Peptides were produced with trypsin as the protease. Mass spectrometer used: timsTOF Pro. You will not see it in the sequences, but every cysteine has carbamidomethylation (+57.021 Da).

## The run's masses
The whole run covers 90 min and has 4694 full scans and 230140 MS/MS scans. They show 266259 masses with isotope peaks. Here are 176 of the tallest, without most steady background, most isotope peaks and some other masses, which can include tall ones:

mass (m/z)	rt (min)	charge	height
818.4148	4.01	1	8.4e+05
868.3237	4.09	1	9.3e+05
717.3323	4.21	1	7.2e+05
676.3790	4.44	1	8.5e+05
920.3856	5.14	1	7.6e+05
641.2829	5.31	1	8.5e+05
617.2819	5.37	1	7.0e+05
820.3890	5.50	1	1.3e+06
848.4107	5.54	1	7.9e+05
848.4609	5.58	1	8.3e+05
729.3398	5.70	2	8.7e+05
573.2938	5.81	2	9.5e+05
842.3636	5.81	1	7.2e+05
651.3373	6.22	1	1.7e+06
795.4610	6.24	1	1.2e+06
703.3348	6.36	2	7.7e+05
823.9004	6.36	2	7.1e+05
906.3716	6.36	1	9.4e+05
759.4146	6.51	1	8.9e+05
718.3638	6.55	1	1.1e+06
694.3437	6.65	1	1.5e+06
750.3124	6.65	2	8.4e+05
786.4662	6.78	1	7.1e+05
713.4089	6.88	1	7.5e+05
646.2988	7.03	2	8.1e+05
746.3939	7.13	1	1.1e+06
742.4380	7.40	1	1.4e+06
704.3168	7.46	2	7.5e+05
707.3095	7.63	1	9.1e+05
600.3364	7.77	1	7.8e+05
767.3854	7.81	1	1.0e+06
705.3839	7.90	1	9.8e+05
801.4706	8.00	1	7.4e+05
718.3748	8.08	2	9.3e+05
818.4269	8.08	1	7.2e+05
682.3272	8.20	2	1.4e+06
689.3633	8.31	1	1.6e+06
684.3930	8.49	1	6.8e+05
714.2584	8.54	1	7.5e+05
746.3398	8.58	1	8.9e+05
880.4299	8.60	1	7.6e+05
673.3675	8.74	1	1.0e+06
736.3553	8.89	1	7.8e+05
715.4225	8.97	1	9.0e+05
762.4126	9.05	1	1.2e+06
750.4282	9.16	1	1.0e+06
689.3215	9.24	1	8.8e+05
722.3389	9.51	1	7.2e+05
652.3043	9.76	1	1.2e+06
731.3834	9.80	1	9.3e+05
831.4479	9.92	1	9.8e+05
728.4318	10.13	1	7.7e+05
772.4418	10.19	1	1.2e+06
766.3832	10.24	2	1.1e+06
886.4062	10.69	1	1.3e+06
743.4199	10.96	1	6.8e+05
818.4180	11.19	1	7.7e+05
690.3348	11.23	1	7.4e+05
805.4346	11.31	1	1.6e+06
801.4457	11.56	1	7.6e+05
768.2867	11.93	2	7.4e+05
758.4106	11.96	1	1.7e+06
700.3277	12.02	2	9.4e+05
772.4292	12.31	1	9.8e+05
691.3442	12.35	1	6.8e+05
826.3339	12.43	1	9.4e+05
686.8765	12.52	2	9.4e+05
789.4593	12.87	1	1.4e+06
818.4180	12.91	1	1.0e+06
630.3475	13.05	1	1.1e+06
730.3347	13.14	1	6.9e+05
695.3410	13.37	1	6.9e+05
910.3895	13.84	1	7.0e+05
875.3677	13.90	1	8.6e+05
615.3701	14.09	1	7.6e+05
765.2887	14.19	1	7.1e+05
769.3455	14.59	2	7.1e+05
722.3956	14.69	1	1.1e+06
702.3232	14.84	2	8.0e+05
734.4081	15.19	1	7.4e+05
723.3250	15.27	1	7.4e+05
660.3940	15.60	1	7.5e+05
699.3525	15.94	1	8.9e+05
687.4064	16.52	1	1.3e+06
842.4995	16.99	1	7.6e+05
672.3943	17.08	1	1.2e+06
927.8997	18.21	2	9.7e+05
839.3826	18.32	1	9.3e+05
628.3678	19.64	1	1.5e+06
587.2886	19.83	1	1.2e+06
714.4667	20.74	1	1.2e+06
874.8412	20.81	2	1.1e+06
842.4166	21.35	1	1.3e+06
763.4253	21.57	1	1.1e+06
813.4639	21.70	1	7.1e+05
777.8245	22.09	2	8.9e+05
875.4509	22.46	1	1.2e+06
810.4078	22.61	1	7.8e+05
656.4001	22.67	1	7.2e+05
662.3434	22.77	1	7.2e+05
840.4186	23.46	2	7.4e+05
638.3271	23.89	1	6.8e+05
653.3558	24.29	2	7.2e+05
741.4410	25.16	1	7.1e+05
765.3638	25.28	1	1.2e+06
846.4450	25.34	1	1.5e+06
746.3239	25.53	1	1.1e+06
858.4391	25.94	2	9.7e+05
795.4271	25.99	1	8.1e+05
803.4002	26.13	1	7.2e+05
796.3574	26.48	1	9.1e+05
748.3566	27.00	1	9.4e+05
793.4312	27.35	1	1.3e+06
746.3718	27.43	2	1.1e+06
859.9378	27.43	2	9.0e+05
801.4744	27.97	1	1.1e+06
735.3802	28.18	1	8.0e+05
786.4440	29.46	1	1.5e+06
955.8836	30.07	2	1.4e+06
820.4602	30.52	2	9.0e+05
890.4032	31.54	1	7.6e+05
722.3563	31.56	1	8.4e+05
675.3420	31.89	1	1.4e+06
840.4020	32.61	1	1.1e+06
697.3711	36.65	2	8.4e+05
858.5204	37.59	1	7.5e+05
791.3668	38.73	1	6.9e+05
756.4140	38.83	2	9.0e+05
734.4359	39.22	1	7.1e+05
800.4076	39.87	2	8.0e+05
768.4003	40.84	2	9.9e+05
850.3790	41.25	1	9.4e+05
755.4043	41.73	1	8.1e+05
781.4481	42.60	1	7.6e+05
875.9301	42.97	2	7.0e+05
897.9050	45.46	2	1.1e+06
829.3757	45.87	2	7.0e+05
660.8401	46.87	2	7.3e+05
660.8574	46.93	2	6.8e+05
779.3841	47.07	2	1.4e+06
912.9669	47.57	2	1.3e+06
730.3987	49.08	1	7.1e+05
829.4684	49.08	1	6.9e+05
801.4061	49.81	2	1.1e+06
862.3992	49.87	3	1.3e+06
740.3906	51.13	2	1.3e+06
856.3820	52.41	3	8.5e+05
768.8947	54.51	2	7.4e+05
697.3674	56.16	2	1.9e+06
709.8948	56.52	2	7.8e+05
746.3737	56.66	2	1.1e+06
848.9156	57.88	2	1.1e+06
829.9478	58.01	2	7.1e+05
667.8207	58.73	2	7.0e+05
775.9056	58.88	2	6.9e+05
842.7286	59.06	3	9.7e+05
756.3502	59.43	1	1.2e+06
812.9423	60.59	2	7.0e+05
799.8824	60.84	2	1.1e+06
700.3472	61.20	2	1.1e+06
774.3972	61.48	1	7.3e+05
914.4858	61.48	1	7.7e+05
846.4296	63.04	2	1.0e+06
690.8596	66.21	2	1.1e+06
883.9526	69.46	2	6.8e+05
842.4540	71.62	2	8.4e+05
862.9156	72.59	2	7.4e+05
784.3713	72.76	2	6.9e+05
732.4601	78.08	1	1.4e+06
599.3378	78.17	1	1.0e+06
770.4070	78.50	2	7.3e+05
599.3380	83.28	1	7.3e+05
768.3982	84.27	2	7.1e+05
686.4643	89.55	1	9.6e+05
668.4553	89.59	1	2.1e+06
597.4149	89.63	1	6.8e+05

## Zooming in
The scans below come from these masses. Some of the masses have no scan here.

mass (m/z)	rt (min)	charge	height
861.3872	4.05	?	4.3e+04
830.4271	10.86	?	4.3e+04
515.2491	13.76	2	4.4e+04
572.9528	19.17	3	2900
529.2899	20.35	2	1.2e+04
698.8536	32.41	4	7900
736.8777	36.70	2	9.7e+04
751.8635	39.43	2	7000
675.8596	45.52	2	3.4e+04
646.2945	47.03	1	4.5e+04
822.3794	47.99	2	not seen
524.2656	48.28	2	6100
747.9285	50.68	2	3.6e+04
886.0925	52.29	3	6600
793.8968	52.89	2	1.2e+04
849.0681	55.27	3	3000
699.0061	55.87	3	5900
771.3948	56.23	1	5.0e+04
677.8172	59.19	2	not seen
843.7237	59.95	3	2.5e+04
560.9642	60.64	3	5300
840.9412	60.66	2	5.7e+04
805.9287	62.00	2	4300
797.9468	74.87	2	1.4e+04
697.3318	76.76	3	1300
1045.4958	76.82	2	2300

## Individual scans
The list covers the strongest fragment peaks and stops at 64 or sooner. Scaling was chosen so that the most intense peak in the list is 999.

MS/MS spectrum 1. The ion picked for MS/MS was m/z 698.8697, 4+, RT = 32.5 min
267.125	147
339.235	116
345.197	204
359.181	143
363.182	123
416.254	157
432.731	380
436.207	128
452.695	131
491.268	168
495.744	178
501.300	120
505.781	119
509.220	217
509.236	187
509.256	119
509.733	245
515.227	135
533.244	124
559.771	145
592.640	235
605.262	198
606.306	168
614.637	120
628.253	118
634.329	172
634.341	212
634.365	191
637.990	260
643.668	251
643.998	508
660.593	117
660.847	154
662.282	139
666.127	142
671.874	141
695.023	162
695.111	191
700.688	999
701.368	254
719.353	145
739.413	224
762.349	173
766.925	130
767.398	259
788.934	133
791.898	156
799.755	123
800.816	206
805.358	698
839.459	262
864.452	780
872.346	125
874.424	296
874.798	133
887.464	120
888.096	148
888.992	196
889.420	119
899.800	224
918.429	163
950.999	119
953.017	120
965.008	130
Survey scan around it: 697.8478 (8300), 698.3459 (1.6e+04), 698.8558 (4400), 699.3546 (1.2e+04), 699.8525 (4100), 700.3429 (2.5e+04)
Fragment annotation: 767.398 is y7, 864.452 is y8 +P, 432.731 is y8++, 799.755 is y21+++, 533.244 is b6, 267.125 is b6++, 662.282 is b7 +E, 889.420 is b9 +VQ, 509.236 is b10++ +Q, 965.008 is b18++, 643.668 is b18+++, 515.227 is b6-H2O, 436.207 is b9-H2O++, 643.998 is b18+++ isotope
Peptide call: PGPGSHEVQQVTVHKPHIPAFTMGIK (prob. 65%)

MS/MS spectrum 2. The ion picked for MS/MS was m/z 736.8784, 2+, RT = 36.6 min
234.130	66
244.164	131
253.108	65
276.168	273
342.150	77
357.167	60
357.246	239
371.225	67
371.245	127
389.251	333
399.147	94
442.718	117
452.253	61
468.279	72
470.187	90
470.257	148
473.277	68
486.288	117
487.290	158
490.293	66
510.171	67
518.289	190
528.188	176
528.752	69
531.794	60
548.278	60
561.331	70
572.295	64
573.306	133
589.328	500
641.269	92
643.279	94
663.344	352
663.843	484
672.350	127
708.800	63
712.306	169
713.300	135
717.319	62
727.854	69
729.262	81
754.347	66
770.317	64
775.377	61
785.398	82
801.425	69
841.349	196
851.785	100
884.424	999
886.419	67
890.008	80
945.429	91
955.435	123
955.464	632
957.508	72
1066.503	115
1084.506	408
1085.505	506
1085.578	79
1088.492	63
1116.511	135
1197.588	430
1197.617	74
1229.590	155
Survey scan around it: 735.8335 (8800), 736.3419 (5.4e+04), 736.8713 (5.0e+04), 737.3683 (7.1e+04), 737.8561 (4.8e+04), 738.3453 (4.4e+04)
Fragment annotation: 244.164 is y2 +PK, 357.246 is y3 +L, 486.288 is y4 +E, 672.350 is y6 +AD, 884.424 is y8 +PD, 442.718 is y8++, 955.464 is y9 +A, 1084.506 is y10 +E, 1197.588 is y11 +L, 663.344 is y12++ +K, 276.168 is b2 +FK, 389.251 is b3 +L, 518.289 is b4 +E, 589.328 is b5 +A, 1116.511 is b10, 1229.590 is b11 +L, 468.279 is y4-H2O, 1066.503 is y10-H2O, 561.331 is a5, 371.225 is internal-KLE, 399.147 is internal-PDAD, 528.188 is internal-PDADE, 641.269 is internal-PDADEL, 663.843 is y12++ isotope, 1085.505 is y10 isotope
Peptide call: FKLEAPDADELPK (prob. 99%)

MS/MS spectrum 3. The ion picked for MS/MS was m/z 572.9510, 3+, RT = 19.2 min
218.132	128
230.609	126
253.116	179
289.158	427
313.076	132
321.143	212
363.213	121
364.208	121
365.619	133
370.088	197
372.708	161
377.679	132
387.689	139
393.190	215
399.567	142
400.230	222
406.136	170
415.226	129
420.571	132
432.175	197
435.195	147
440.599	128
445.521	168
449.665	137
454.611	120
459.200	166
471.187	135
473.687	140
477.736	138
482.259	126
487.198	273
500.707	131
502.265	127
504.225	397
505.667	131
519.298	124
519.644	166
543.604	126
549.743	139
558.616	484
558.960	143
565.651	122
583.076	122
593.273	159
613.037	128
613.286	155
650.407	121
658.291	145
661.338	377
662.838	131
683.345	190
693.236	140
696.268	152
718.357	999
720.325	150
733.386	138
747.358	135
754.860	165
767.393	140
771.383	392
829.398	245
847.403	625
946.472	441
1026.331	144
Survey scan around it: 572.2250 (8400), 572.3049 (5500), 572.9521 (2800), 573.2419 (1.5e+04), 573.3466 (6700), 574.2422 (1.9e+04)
Fragment annotation: 289.158 is y3 +GGR, 661.338 is y6 +CLV, 718.357 is y7 +G, 847.403 is y8 +E, 946.472 is y9 +V, 487.198 is b4, 658.291 is b5 +K[+43.0058], 771.383 is b6 +L, 829.398 is y8-H2O, 321.143 is b5-NH3++, 377.679 is b6-NH3++, 519.298 is internal-PHK[+43.0058]L
Peptide call: HDPHK[+43.0058]LVEGCLVGGR (prob. 40%)

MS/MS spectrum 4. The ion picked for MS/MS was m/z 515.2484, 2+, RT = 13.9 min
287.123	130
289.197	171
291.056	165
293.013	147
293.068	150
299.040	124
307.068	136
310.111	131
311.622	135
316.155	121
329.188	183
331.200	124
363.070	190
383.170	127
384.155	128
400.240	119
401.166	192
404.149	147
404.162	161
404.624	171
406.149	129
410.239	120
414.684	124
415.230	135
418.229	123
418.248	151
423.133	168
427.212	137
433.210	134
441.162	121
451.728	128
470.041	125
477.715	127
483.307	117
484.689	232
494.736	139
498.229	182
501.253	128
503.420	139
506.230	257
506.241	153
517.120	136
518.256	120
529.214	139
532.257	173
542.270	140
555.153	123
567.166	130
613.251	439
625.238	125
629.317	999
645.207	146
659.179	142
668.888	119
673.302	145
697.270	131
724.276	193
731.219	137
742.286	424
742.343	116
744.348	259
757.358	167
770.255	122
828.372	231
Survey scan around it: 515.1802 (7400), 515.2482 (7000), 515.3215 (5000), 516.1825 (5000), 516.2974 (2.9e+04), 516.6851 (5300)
Fragment annotation: 532.257 is y4, 629.317 is y5 +P, 744.348 is y6 +D, 401.166 is b3 +ERD, 498.229 is b4 +P, 613.251 is b5 +D, 742.286 is b6 +E, 383.170 is b3-H2O, 384.155 is b3-NH3, 724.276 is b6-H2O, 506.241 is precursor-H2O++
Peptide call: ERDPDELR (prob. 98%)

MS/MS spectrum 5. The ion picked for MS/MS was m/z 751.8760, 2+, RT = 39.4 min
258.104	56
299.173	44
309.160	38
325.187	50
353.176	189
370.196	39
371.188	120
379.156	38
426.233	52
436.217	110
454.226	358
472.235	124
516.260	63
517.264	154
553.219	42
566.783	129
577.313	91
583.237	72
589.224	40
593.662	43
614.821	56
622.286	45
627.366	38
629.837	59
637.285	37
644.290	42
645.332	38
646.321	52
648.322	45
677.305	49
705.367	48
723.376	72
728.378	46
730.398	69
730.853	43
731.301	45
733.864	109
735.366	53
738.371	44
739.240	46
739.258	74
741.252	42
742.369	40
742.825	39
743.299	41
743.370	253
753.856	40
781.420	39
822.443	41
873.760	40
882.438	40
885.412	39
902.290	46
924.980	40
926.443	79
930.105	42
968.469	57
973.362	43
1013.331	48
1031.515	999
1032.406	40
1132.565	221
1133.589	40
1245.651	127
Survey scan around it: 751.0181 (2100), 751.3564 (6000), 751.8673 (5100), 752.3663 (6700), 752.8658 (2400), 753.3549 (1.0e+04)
Fragment annotation: 577.313 is y5, 1031.515 is y9, 516.260 is y9++, 1132.565 is y10 +T, 566.783 is y10++, 1245.651 is y11 +L, 258.104 is b2 +EQ, 371.188 is b3 +L, 472.235 is b4 +T, 926.443 is b8, 353.176 is b3-H2O, 454.226 is b4-H2O, 743.370 is precursor-NH3++
Peptide call: EQLTPDEITSLEK (prob. 90%)

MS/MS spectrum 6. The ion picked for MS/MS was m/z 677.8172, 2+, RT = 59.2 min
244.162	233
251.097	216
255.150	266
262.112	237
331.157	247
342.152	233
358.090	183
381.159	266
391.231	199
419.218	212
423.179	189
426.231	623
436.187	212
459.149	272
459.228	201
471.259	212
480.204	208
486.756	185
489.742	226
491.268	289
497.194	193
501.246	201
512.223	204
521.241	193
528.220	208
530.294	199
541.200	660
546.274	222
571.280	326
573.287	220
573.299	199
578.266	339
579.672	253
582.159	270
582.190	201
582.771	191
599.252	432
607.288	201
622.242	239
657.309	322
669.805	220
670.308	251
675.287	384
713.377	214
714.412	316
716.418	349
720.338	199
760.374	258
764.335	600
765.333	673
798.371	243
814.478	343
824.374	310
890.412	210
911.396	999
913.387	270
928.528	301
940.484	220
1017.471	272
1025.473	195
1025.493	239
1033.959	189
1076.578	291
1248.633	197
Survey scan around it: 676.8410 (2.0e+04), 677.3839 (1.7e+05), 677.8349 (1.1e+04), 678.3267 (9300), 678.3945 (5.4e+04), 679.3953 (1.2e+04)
Fragment annotation: 521.241 is y4, 578.266 is y5 +G, 764.335 is y7 +GE, 911.396 is y8 +F, 331.157 is b4, 582.771 is y11-H2O++, 426.231 is b5-H2O, 573.299 is b6-H2O
Peptide call: TAGTLFGEGFHAF (prob. 90%)

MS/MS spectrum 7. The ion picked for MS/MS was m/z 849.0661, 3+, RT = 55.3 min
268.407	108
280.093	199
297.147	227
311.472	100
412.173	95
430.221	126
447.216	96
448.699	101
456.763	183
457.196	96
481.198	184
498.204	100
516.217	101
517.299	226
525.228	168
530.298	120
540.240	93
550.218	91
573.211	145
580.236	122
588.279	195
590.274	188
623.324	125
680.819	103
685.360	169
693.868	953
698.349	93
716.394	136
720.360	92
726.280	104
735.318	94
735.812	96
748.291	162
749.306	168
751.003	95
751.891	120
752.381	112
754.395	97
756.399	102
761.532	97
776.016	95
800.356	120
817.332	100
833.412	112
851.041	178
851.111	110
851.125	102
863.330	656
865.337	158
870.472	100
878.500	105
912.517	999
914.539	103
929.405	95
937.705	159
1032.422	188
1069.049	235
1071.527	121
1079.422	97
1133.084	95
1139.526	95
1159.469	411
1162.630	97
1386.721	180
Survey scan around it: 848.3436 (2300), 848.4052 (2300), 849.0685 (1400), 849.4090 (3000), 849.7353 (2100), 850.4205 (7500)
Fragment annotation: 517.299 is y5, 716.394 is y7 +AQ, 912.517 is y9 +PV, 456.763 is y9++, 530.298 is y10++ +F, 1386.721 is y13 +PET, 693.868 is y13++, 588.279 is b5, 748.291 is b6 +C, 863.330 is b7 +D, 1159.469 is b10 +PAQ, 685.360 is y13-NH3++, 833.412 is y16-NH3++
Peptide call: QM[+15.9949]VNVCDPAQPETFPVAQALASR (prob. 90%)

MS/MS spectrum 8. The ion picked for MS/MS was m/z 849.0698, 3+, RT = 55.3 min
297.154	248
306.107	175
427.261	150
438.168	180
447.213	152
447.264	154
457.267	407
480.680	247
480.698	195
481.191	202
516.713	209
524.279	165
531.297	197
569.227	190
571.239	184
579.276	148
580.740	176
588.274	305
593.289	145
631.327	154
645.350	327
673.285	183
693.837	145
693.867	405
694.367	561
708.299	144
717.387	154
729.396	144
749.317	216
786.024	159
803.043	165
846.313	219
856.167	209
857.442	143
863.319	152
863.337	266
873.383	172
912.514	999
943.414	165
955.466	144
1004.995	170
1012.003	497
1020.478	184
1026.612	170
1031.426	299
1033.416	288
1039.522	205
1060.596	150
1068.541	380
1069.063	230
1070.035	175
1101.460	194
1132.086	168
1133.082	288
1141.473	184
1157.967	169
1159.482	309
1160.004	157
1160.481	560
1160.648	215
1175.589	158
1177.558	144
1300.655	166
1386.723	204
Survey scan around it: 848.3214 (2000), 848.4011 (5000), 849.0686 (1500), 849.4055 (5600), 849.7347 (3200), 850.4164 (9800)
Same precursor as scan 7 and at about the same time. Shared peaks include that scan's b5, b7, b10, y9, y13 and y13++.
Fragment annotation: 912.514 is y9, 1160.648 is y11 +TF, 645.350 is y12++ +E, 1386.723 is y13 +P, 693.867 is y13++, 588.274 is b5, 863.337 is b7 +CD, 1031.426 is b9 +PA, 1159.482 is b10 +Q, 1020.478 is y19-NH3++, 524.279 is b5-CH4SO, 846.313 is b7-NH3, 1141.473 is b10-H2O, 297.154 is internal-PAQ, 694.367 is y13++ isotope
Peptide call: QM[+15.9949]VNVCDPAQPETFPVAQALASR (prob. 80%)

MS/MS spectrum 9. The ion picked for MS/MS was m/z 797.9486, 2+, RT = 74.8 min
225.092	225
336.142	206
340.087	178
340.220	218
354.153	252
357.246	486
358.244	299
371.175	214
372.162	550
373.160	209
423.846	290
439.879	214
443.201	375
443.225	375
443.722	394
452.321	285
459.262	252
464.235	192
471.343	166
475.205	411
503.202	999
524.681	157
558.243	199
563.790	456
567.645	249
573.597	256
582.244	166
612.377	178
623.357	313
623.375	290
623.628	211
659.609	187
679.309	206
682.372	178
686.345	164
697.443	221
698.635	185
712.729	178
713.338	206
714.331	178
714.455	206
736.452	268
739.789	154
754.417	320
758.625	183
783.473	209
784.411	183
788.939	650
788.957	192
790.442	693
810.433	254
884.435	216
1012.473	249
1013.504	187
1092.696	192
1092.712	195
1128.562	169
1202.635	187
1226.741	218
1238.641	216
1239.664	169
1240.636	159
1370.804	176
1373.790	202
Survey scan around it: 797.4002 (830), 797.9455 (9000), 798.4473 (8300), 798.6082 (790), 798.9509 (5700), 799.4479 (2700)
Fragment annotation: 357.246 is y3 +PLK, 1092.696 is y10, 612.377 is y11++ +M, 1370.804 is y12 +F, 225.092 is b2 +HS, 372.162 is b3 +F, 503.202 is b4 +M, 713.338 is b6 +PI, 1012.473 is b9 +VAE, 1238.641 is b11 +LI, 340.220 is y3-NH3, 452.321 is y4-H2O, 354.153 is b3-H2O, 582.244 is b5-H2O, 475.205 is a4, 788.957 is precursor-H2O++
Peptide call: HSFMPIVAELIPLK (prob. 80%)

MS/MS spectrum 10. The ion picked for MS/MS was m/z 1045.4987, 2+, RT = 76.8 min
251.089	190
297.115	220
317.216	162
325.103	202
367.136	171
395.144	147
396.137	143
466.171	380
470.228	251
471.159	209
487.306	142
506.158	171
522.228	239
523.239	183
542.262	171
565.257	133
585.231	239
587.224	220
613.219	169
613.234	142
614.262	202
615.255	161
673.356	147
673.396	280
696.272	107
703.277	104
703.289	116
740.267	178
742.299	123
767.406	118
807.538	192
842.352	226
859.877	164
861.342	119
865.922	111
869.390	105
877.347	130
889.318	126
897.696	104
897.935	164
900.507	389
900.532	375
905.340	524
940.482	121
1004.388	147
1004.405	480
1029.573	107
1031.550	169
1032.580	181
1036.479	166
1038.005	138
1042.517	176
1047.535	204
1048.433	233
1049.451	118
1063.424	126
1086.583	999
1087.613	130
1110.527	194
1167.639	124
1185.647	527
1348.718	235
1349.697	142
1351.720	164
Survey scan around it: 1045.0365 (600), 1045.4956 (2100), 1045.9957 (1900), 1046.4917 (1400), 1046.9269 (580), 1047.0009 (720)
Fragment annotation: 317.216 is y3 +GIK, 673.396 is y6 +WLG, 900.532 is y8 +NI, 1029.573 is y9 +E, 1086.583 is y10 +G, 1185.647 is y11 +V, 1348.718 is y12 +Y, 395.144 is b3 +CYA, 466.171 is b4 +A, 613.234 is b5 +F, 905.340 is b7 +EY, 1004.405 is b8 +V, 1167.639 is y11-H2O, 367.136 is a3, 877.347 is a7, 1036.479 is precursor-H2O++
Peptide call: CYAAFEYVGENIWLGGIK (prob. 99%)

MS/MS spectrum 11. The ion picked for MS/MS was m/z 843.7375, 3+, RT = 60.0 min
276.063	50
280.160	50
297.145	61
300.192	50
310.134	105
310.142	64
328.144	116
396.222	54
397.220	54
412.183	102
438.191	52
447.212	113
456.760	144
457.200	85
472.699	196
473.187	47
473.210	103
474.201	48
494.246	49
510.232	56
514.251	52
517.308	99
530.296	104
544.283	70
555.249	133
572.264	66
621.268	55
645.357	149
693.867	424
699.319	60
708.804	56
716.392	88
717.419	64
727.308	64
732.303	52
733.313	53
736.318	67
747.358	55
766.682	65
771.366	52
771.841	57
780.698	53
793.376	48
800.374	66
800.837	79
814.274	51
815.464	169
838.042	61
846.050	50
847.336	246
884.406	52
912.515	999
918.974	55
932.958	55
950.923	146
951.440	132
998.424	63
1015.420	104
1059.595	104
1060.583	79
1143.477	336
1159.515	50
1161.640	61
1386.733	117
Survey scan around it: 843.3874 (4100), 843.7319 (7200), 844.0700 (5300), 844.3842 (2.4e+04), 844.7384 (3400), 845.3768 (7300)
Against scan 7, the neutral mass is about 15.99 Da lighter. Shared peaks include scan 7's y5, y7, y9, y9++, y10++, y13 and y13++. Shifted by that mass: that scan's b6 to 732.303, b7 to 847.336, b10 to 1143.477.
Fragment annotation: 517.308 is y5, 645.357 is y6 +Q, 716.392 is y7 +A, 815.464 is y8 +V, 912.515 is y9 +P, 456.760 is y9++, 1059.595 is y10 +F, 530.296 is y10++, 1386.733 is y13 +PET, 693.867 is y13++, 473.210 is b4, 732.303 is b6 +VC, 847.336 is b7 +D, 1015.420 is b9 +PA, 1143.477 is b10 +Q, 555.249 is b5-NH3, 276.063 is internal-CD, 310.134 is internal-PET-H2O, 328.144 is internal-PET, 396.222 is internal-PVAQ, 572.264 is internal-PETFP
Peptide call: QMVNVCDPAQPETFPVAQALASR (prob. 99%)

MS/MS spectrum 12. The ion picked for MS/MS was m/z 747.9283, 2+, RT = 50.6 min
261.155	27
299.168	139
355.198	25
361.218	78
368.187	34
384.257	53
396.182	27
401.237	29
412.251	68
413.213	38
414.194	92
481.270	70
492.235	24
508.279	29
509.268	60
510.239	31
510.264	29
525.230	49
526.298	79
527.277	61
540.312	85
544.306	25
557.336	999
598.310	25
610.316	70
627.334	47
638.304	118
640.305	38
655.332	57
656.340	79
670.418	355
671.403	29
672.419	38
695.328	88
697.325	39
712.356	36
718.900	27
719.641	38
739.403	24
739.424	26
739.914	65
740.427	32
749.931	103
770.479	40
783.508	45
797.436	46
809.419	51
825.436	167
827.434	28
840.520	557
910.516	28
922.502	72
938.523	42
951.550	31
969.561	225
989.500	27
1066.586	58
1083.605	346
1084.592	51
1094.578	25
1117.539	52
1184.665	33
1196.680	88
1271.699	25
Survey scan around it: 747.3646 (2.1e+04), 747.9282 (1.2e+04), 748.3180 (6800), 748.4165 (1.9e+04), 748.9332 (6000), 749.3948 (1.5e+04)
Fragment annotation: 361.218 is y3 +SVR, 557.336 is y5 +PV, 670.418 is y6 +I, 783.508 is y7 +L, 840.520 is y8 +G, 969.561 is y9 +E, 1083.605 is y10 +N, 1196.680 is y11 +I, 299.168 is b3 +LGQ, 412.251 is b4 +I, 526.298 is b5 +N, 655.332 is b6 +E, 712.356 is b7 +G, 825.436 is b8 +L, 938.523 is b9 +I, 540.312 is y5-NH3, 951.550 is y9-H2O, 1066.586 is y10-NH3, 508.279 is b5-H2O, 509.268 is b5-NH3, 638.304 is b6-NH3, 695.328 is b7-NH3, 384.257 is a4, 739.424 is precursor-NH3++, 413.213 is internal-GQIN, 414.194 is internal-INEG
Peptide call: LGQINEGLIPVSVR (prob. 99%)

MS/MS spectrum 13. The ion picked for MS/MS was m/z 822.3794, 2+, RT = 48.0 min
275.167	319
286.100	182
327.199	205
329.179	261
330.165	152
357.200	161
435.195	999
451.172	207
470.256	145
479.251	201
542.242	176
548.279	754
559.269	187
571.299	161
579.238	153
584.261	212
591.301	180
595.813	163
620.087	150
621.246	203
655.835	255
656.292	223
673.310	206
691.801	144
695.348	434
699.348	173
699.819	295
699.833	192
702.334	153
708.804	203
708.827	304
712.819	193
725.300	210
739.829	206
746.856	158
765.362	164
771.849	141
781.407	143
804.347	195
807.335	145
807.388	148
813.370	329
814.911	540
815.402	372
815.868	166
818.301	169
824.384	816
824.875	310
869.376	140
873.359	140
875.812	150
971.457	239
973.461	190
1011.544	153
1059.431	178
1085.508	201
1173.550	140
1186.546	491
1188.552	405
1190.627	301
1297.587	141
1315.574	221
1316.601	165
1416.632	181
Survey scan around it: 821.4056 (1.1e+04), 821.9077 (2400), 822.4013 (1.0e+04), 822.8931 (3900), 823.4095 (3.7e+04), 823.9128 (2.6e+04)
Fragment annotation: 275.167 is y2 +QK, 435.195 is y3 +C, 548.279 is y4 +L, 695.348 is y5 +F, 824.384 is y6 +E, 971.457 is y7 +F, 1085.508 is y8 +N, 1186.546 is y9 +T, 1315.574 is y10 +E, 1416.632 is y11 +T, 708.827 is y11++, 765.362 is y12++ +I, 329.179 is b3 +NIT, 559.269 is b5 +ET, 673.310 is b6 +N, 1297.587 is y10-H2O, 699.819 is y11-H2O++, 542.242 is b5-NH3, 656.292 is b6-NH3, 813.370 is precursor-H2O++
Peptide call: NITETNFEFLCQK (prob. 99%)

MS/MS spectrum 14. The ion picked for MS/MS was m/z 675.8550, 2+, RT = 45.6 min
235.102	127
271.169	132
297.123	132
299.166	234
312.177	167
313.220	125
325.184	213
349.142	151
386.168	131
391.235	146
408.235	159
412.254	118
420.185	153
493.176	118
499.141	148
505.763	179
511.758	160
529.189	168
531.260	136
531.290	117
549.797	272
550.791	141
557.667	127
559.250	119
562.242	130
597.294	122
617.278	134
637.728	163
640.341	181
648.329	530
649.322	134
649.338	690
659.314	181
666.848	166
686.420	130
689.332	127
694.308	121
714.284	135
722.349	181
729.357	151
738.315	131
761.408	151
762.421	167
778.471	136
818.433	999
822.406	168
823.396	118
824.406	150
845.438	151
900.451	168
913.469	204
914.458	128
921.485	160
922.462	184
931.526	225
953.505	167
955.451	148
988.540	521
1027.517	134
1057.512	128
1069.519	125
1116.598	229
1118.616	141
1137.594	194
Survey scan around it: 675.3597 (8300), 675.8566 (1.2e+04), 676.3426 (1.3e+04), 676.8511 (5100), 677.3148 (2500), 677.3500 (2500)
Fragment annotation: 391.235 is y3 +MLK, 648.329 is y6 +GAE, 761.408 is y7 +I, 818.433 is y8 +G, 931.526 is y9 +L, 988.540 is y10 +G, 1116.598 is y11 +Q, 640.341 is y12++ +Y, 235.102 is b2 +AY, 420.185 is b4 +QG, 549.797 is y11-H2O++, 666.848 is precursor-H2O++, 299.166 is internal-QGL
Peptide call: AYQGLGIGAEMLK (prob. 99%)

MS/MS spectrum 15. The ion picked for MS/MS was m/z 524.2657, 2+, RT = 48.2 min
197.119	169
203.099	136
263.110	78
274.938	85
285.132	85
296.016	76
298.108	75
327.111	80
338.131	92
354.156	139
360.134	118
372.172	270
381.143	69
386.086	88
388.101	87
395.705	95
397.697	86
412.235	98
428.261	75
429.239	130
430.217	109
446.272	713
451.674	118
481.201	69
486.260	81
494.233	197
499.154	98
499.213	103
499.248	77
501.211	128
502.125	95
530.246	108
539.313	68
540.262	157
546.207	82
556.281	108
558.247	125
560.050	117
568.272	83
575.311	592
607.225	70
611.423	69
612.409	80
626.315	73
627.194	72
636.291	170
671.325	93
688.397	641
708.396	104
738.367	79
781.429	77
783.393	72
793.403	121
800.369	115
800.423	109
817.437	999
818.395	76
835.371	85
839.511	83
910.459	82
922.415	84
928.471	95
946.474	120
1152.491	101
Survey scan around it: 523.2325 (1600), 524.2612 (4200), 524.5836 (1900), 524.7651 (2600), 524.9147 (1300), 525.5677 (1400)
Fragment annotation: 446.272 is y3 +WLK, 575.311 is y4 +E, 688.397 is y5 +I, 817.437 is y6 +E, 946.474 is y7 +E, 360.134 is b3 +TEE, 428.261 is y3-H2O, 429.239 is y3-NH3, 800.423 is y6-NH3, 928.471 is y7-H2O, 203.099 is a2, 372.172 is internal-EEI, 501.211 is internal-EEIE, 558.247 is internal-EIEW
Peptide call: TEEIEWLK (prob. 99%)

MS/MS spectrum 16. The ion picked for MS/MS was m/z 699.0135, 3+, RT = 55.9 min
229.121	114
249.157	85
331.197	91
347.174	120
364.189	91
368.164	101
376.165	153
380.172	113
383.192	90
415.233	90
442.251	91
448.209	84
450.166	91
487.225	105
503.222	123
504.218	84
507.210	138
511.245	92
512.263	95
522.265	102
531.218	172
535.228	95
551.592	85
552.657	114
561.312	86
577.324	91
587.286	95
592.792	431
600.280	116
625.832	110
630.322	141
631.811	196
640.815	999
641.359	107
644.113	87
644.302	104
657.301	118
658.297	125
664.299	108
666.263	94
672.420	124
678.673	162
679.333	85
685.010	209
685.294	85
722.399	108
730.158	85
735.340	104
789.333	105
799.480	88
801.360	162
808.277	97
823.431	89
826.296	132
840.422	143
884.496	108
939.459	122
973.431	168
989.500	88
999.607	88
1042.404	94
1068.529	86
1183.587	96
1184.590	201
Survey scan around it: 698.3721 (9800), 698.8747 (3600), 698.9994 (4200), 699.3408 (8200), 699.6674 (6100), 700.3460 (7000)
Fragment annotation: 450.166 is y3 +CDR, 664.299 is y5 +TI, 801.360 is y6 +H, 973.431 is y8 +AT, 487.225 is y8++, 1183.587 is y10 +PL, 640.815 is y11++ +P, 823.431 is b14++, 1068.529 is y9-H2O, 631.811 is y11-H2O++, 685.294 is b5-NH3, 448.209 is b7-NH3++, 364.189 is a3, 531.218 is internal-GYFY
Peptide call: K[+43.0058]GYFYIPPLATHTICDR (prob. 40%)

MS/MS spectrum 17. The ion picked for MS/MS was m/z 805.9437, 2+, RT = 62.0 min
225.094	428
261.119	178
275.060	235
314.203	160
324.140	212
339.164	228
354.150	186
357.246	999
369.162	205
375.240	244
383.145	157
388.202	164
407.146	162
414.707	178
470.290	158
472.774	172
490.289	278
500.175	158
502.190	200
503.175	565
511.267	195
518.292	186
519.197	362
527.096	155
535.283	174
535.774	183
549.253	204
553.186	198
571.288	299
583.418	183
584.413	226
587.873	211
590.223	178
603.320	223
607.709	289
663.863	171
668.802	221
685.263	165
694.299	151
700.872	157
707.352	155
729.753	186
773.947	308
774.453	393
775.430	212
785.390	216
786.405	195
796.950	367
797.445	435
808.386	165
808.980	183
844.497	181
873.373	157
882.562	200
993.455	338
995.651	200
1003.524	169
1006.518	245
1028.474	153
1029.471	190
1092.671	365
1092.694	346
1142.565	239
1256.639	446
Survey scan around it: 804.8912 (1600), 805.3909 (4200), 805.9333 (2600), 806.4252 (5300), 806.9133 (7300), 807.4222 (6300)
Fragment annotation: 357.246 is y3 +PLK, 583.418 is y5 +LI, 882.562 is y8 +VAE, 995.651 is y9 +I, 1092.694 is y10 +P, 519.197 is b4, 414.707 is b7++ +PIV, 1028.474 is b9 +AE, 571.288 is b10++ +L, 354.150 is b3-H2O, 773.947 is precursor-CH4SO++, 796.950 is precursor-H2O++, 797.445 is precursor-NH3++, 774.453 is precursor-CH4SO++ isotope, 1029.471 is b9 isotope
Peptide call: HSFM[+15.9949]PIVAELIPLK (prob. 99%)

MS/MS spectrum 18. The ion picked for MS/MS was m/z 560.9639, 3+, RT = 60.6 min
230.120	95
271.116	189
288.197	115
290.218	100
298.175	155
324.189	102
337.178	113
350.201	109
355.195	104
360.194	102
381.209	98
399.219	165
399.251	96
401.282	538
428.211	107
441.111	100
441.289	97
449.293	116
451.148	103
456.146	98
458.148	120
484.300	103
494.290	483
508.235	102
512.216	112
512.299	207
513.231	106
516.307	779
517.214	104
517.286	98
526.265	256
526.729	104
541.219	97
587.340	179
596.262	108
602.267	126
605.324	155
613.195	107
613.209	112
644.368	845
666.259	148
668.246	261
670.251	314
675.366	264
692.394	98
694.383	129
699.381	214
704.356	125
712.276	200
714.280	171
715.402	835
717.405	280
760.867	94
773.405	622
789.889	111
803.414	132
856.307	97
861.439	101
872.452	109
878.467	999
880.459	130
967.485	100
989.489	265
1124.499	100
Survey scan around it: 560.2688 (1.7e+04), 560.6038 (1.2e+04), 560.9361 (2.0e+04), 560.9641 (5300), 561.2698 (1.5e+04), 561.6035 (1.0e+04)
Fragment annotation: 288.197 is y2 +IR, 401.282 is y3 +L, 516.307 is y4 +D, 644.368 is y5 +Q, 715.402 is y6 +A, 878.467 is y7 +Y, 298.175 is b3 +PSI, 512.299 is b5 +LT, 675.366 is b6 +Y, 803.414 is b7 +Q, 861.439 is y7-NH3, 989.489 is y8-NH3, 494.290 is b5-H2O, 428.211 is internal-AQDL
Peptide call: PSILTYQYAQDLIR (prob. 95%); PSITLYQYAQDLIR (prob. 5%)

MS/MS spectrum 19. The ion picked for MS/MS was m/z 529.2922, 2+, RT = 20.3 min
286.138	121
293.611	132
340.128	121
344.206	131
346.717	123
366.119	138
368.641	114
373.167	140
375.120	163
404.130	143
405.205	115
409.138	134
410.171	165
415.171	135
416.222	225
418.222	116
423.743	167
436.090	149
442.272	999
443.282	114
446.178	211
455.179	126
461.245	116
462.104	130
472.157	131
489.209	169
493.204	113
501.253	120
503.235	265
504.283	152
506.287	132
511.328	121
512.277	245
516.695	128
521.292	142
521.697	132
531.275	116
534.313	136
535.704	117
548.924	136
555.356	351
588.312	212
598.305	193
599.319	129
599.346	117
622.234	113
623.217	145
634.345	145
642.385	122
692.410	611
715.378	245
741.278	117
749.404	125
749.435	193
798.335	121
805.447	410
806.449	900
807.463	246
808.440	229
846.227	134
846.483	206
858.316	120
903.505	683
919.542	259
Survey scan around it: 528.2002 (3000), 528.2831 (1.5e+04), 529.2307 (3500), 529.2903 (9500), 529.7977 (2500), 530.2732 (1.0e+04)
Fragment annotation: 442.272 is y4, 555.356 is y5 +L, 692.410 is y6 +H, 749.435 is y7 +G, 846.483 is y8 +P, 423.743 is y8++, 903.505 is y9 +G, 503.235 is b6, 715.378 is b8 +LV, 598.305 is b7-H2O, 504.283 is internal-PGHLV
Peptide call: GPGPGHLVPAR (prob. 99%)

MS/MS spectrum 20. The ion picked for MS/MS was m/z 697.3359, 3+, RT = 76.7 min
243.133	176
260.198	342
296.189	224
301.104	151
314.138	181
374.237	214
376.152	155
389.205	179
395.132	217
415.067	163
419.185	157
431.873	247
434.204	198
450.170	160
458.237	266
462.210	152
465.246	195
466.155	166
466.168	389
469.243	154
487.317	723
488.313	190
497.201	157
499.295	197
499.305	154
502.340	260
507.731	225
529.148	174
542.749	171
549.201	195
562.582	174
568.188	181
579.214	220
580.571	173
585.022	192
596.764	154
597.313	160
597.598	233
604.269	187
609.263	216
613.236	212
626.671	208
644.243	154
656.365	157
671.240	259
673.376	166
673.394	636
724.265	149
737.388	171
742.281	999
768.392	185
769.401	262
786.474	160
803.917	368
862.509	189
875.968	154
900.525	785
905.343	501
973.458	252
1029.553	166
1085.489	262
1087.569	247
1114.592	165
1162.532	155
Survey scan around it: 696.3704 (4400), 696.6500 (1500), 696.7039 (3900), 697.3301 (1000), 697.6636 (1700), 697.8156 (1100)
The same neutral mass as scan 10, at another charge and at about the same time. The peaks in common include that scan's b4, b5, b7, y6, y8 and y9.
Fragment annotation: 260.198 is y2 +IK, 374.237 is y4 +GG, 487.317 is y5 +L, 673.394 is y6 +W, 786.474 is y7 +I, 900.525 is y8 +N, 1029.553 is y9 +E, 395.132 is b3 +CYA, 466.168 is b4 +A, 613.236 is b5 +F, 742.281 is b6 +E, 905.343 is b7 +Y, 656.365 is y6-NH3, 803.917 is y14-H2O++, 724.265 is b6-H2O, 419.185 is internal-AAFE
Peptide call: CYAAFEYVGENIWLGGIK (prob. 99%)

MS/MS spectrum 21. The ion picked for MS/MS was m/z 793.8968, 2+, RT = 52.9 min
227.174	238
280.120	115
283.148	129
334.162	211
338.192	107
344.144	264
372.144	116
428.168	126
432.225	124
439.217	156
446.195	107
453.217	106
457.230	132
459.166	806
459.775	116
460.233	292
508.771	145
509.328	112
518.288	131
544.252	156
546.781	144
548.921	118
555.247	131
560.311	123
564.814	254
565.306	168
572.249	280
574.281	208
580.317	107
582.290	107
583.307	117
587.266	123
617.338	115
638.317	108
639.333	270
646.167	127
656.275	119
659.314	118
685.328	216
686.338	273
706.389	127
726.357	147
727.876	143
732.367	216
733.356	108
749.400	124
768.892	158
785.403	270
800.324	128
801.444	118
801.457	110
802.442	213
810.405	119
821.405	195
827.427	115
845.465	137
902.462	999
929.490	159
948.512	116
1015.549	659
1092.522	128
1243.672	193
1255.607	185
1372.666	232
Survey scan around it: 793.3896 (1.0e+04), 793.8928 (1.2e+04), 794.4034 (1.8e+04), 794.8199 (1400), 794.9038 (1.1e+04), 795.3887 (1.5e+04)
Fragment annotation: 560.311 is y4, 617.338 is y5 +G, 732.367 is y6 +D, 845.465 is y7 +L, 902.462 is y8 +G, 1015.549 is y9 +L, 564.814 is y10++ +I, 1243.672 is y11 +D, 344.144 is b3 +DEV, 459.166 is b4 +D, 572.249 is b5 +I, 685.328 is b6 +L, 639.333 is b12++, 827.427 is y7-H2O, 727.876 is y13-NH3++, 785.403 is precursor-NH3++, 227.174 is internal-IL
Peptide call: DEVDILGLDGHIYK (prob. 99%)

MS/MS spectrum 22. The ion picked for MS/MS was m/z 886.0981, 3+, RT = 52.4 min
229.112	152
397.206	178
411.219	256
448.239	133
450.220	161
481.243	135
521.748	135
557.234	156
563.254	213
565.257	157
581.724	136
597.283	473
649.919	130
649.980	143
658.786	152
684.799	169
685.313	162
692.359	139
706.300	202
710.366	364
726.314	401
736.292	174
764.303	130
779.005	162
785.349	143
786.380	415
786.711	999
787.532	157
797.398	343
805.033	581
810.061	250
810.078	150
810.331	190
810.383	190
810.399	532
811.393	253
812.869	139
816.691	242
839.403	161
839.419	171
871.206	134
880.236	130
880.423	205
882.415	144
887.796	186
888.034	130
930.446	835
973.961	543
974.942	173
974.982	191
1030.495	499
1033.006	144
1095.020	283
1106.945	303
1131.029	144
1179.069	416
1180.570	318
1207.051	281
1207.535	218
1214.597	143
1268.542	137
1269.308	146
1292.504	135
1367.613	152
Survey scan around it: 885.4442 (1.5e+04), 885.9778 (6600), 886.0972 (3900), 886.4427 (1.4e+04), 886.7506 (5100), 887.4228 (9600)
Fragment annotation: 930.446 is y17++, 1030.495 is y19++ +LS, 1095.020 is y20++ +E, 1179.069 is y22++ +PA, 786.380 is y22+++, 1214.597 is y23++ +A, 810.061 is y23+++, 397.206 is b4, 597.283 is b6 +AE, 710.366 is b7 +L, 797.398 is b8 +S, 973.961 is b19++, 692.359 is b7-H2O, 880.423 is precursor-NH3+++, 411.219 is internal-PAEL, 786.711 is y22+++ isotope
Peptide call: IDAPAELSPTTMTSPISPHFTGTER (prob. 85%)

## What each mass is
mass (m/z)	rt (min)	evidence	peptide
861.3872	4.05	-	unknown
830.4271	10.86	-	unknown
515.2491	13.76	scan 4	ERDPDELR
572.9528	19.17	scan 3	HDPHK[+43.0058]LVEGCLVGGR (only a guess)
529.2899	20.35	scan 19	GPGPGHLVPAR
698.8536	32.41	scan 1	PGPGSHEVQQVTVHKPHIPAFTMGIK (uncertain)
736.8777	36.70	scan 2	FKLEAPDADELPK
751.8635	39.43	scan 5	EQLTPDEITSLEK
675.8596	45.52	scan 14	AYQGLGIGAEMLK
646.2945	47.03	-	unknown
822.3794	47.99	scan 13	NITETNFEFLCQK
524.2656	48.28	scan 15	TEEIEWLK
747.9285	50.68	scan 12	LGQINEGLIPVSVR
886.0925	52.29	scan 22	IDAPAELSPTTMTSPISPHFTGTER
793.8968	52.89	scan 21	DEVDILGLDGHIYK
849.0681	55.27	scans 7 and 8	QM[+15.9949]VNVCDPAQPETFPVAQALASR
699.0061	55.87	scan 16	K[+43.0058]GYFYIPPLATHTICDR (only a guess)
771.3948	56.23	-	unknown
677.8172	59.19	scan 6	TAGTLFGEGFHAF
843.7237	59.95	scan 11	QMVNVCDPAQPETFPVAQALASR
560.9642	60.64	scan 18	PSILTYQYAQDLIR
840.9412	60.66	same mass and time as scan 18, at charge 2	PSILTYQYAQDLIR
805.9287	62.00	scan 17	HSFM[+15.9949]PIVAELIPLK
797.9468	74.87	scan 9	HSFMPIVAELIPLK (uncertain)
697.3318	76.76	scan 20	CYAAFEYVGENIWLGGIK
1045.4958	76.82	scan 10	CYAAFEYVGENIWLGGIK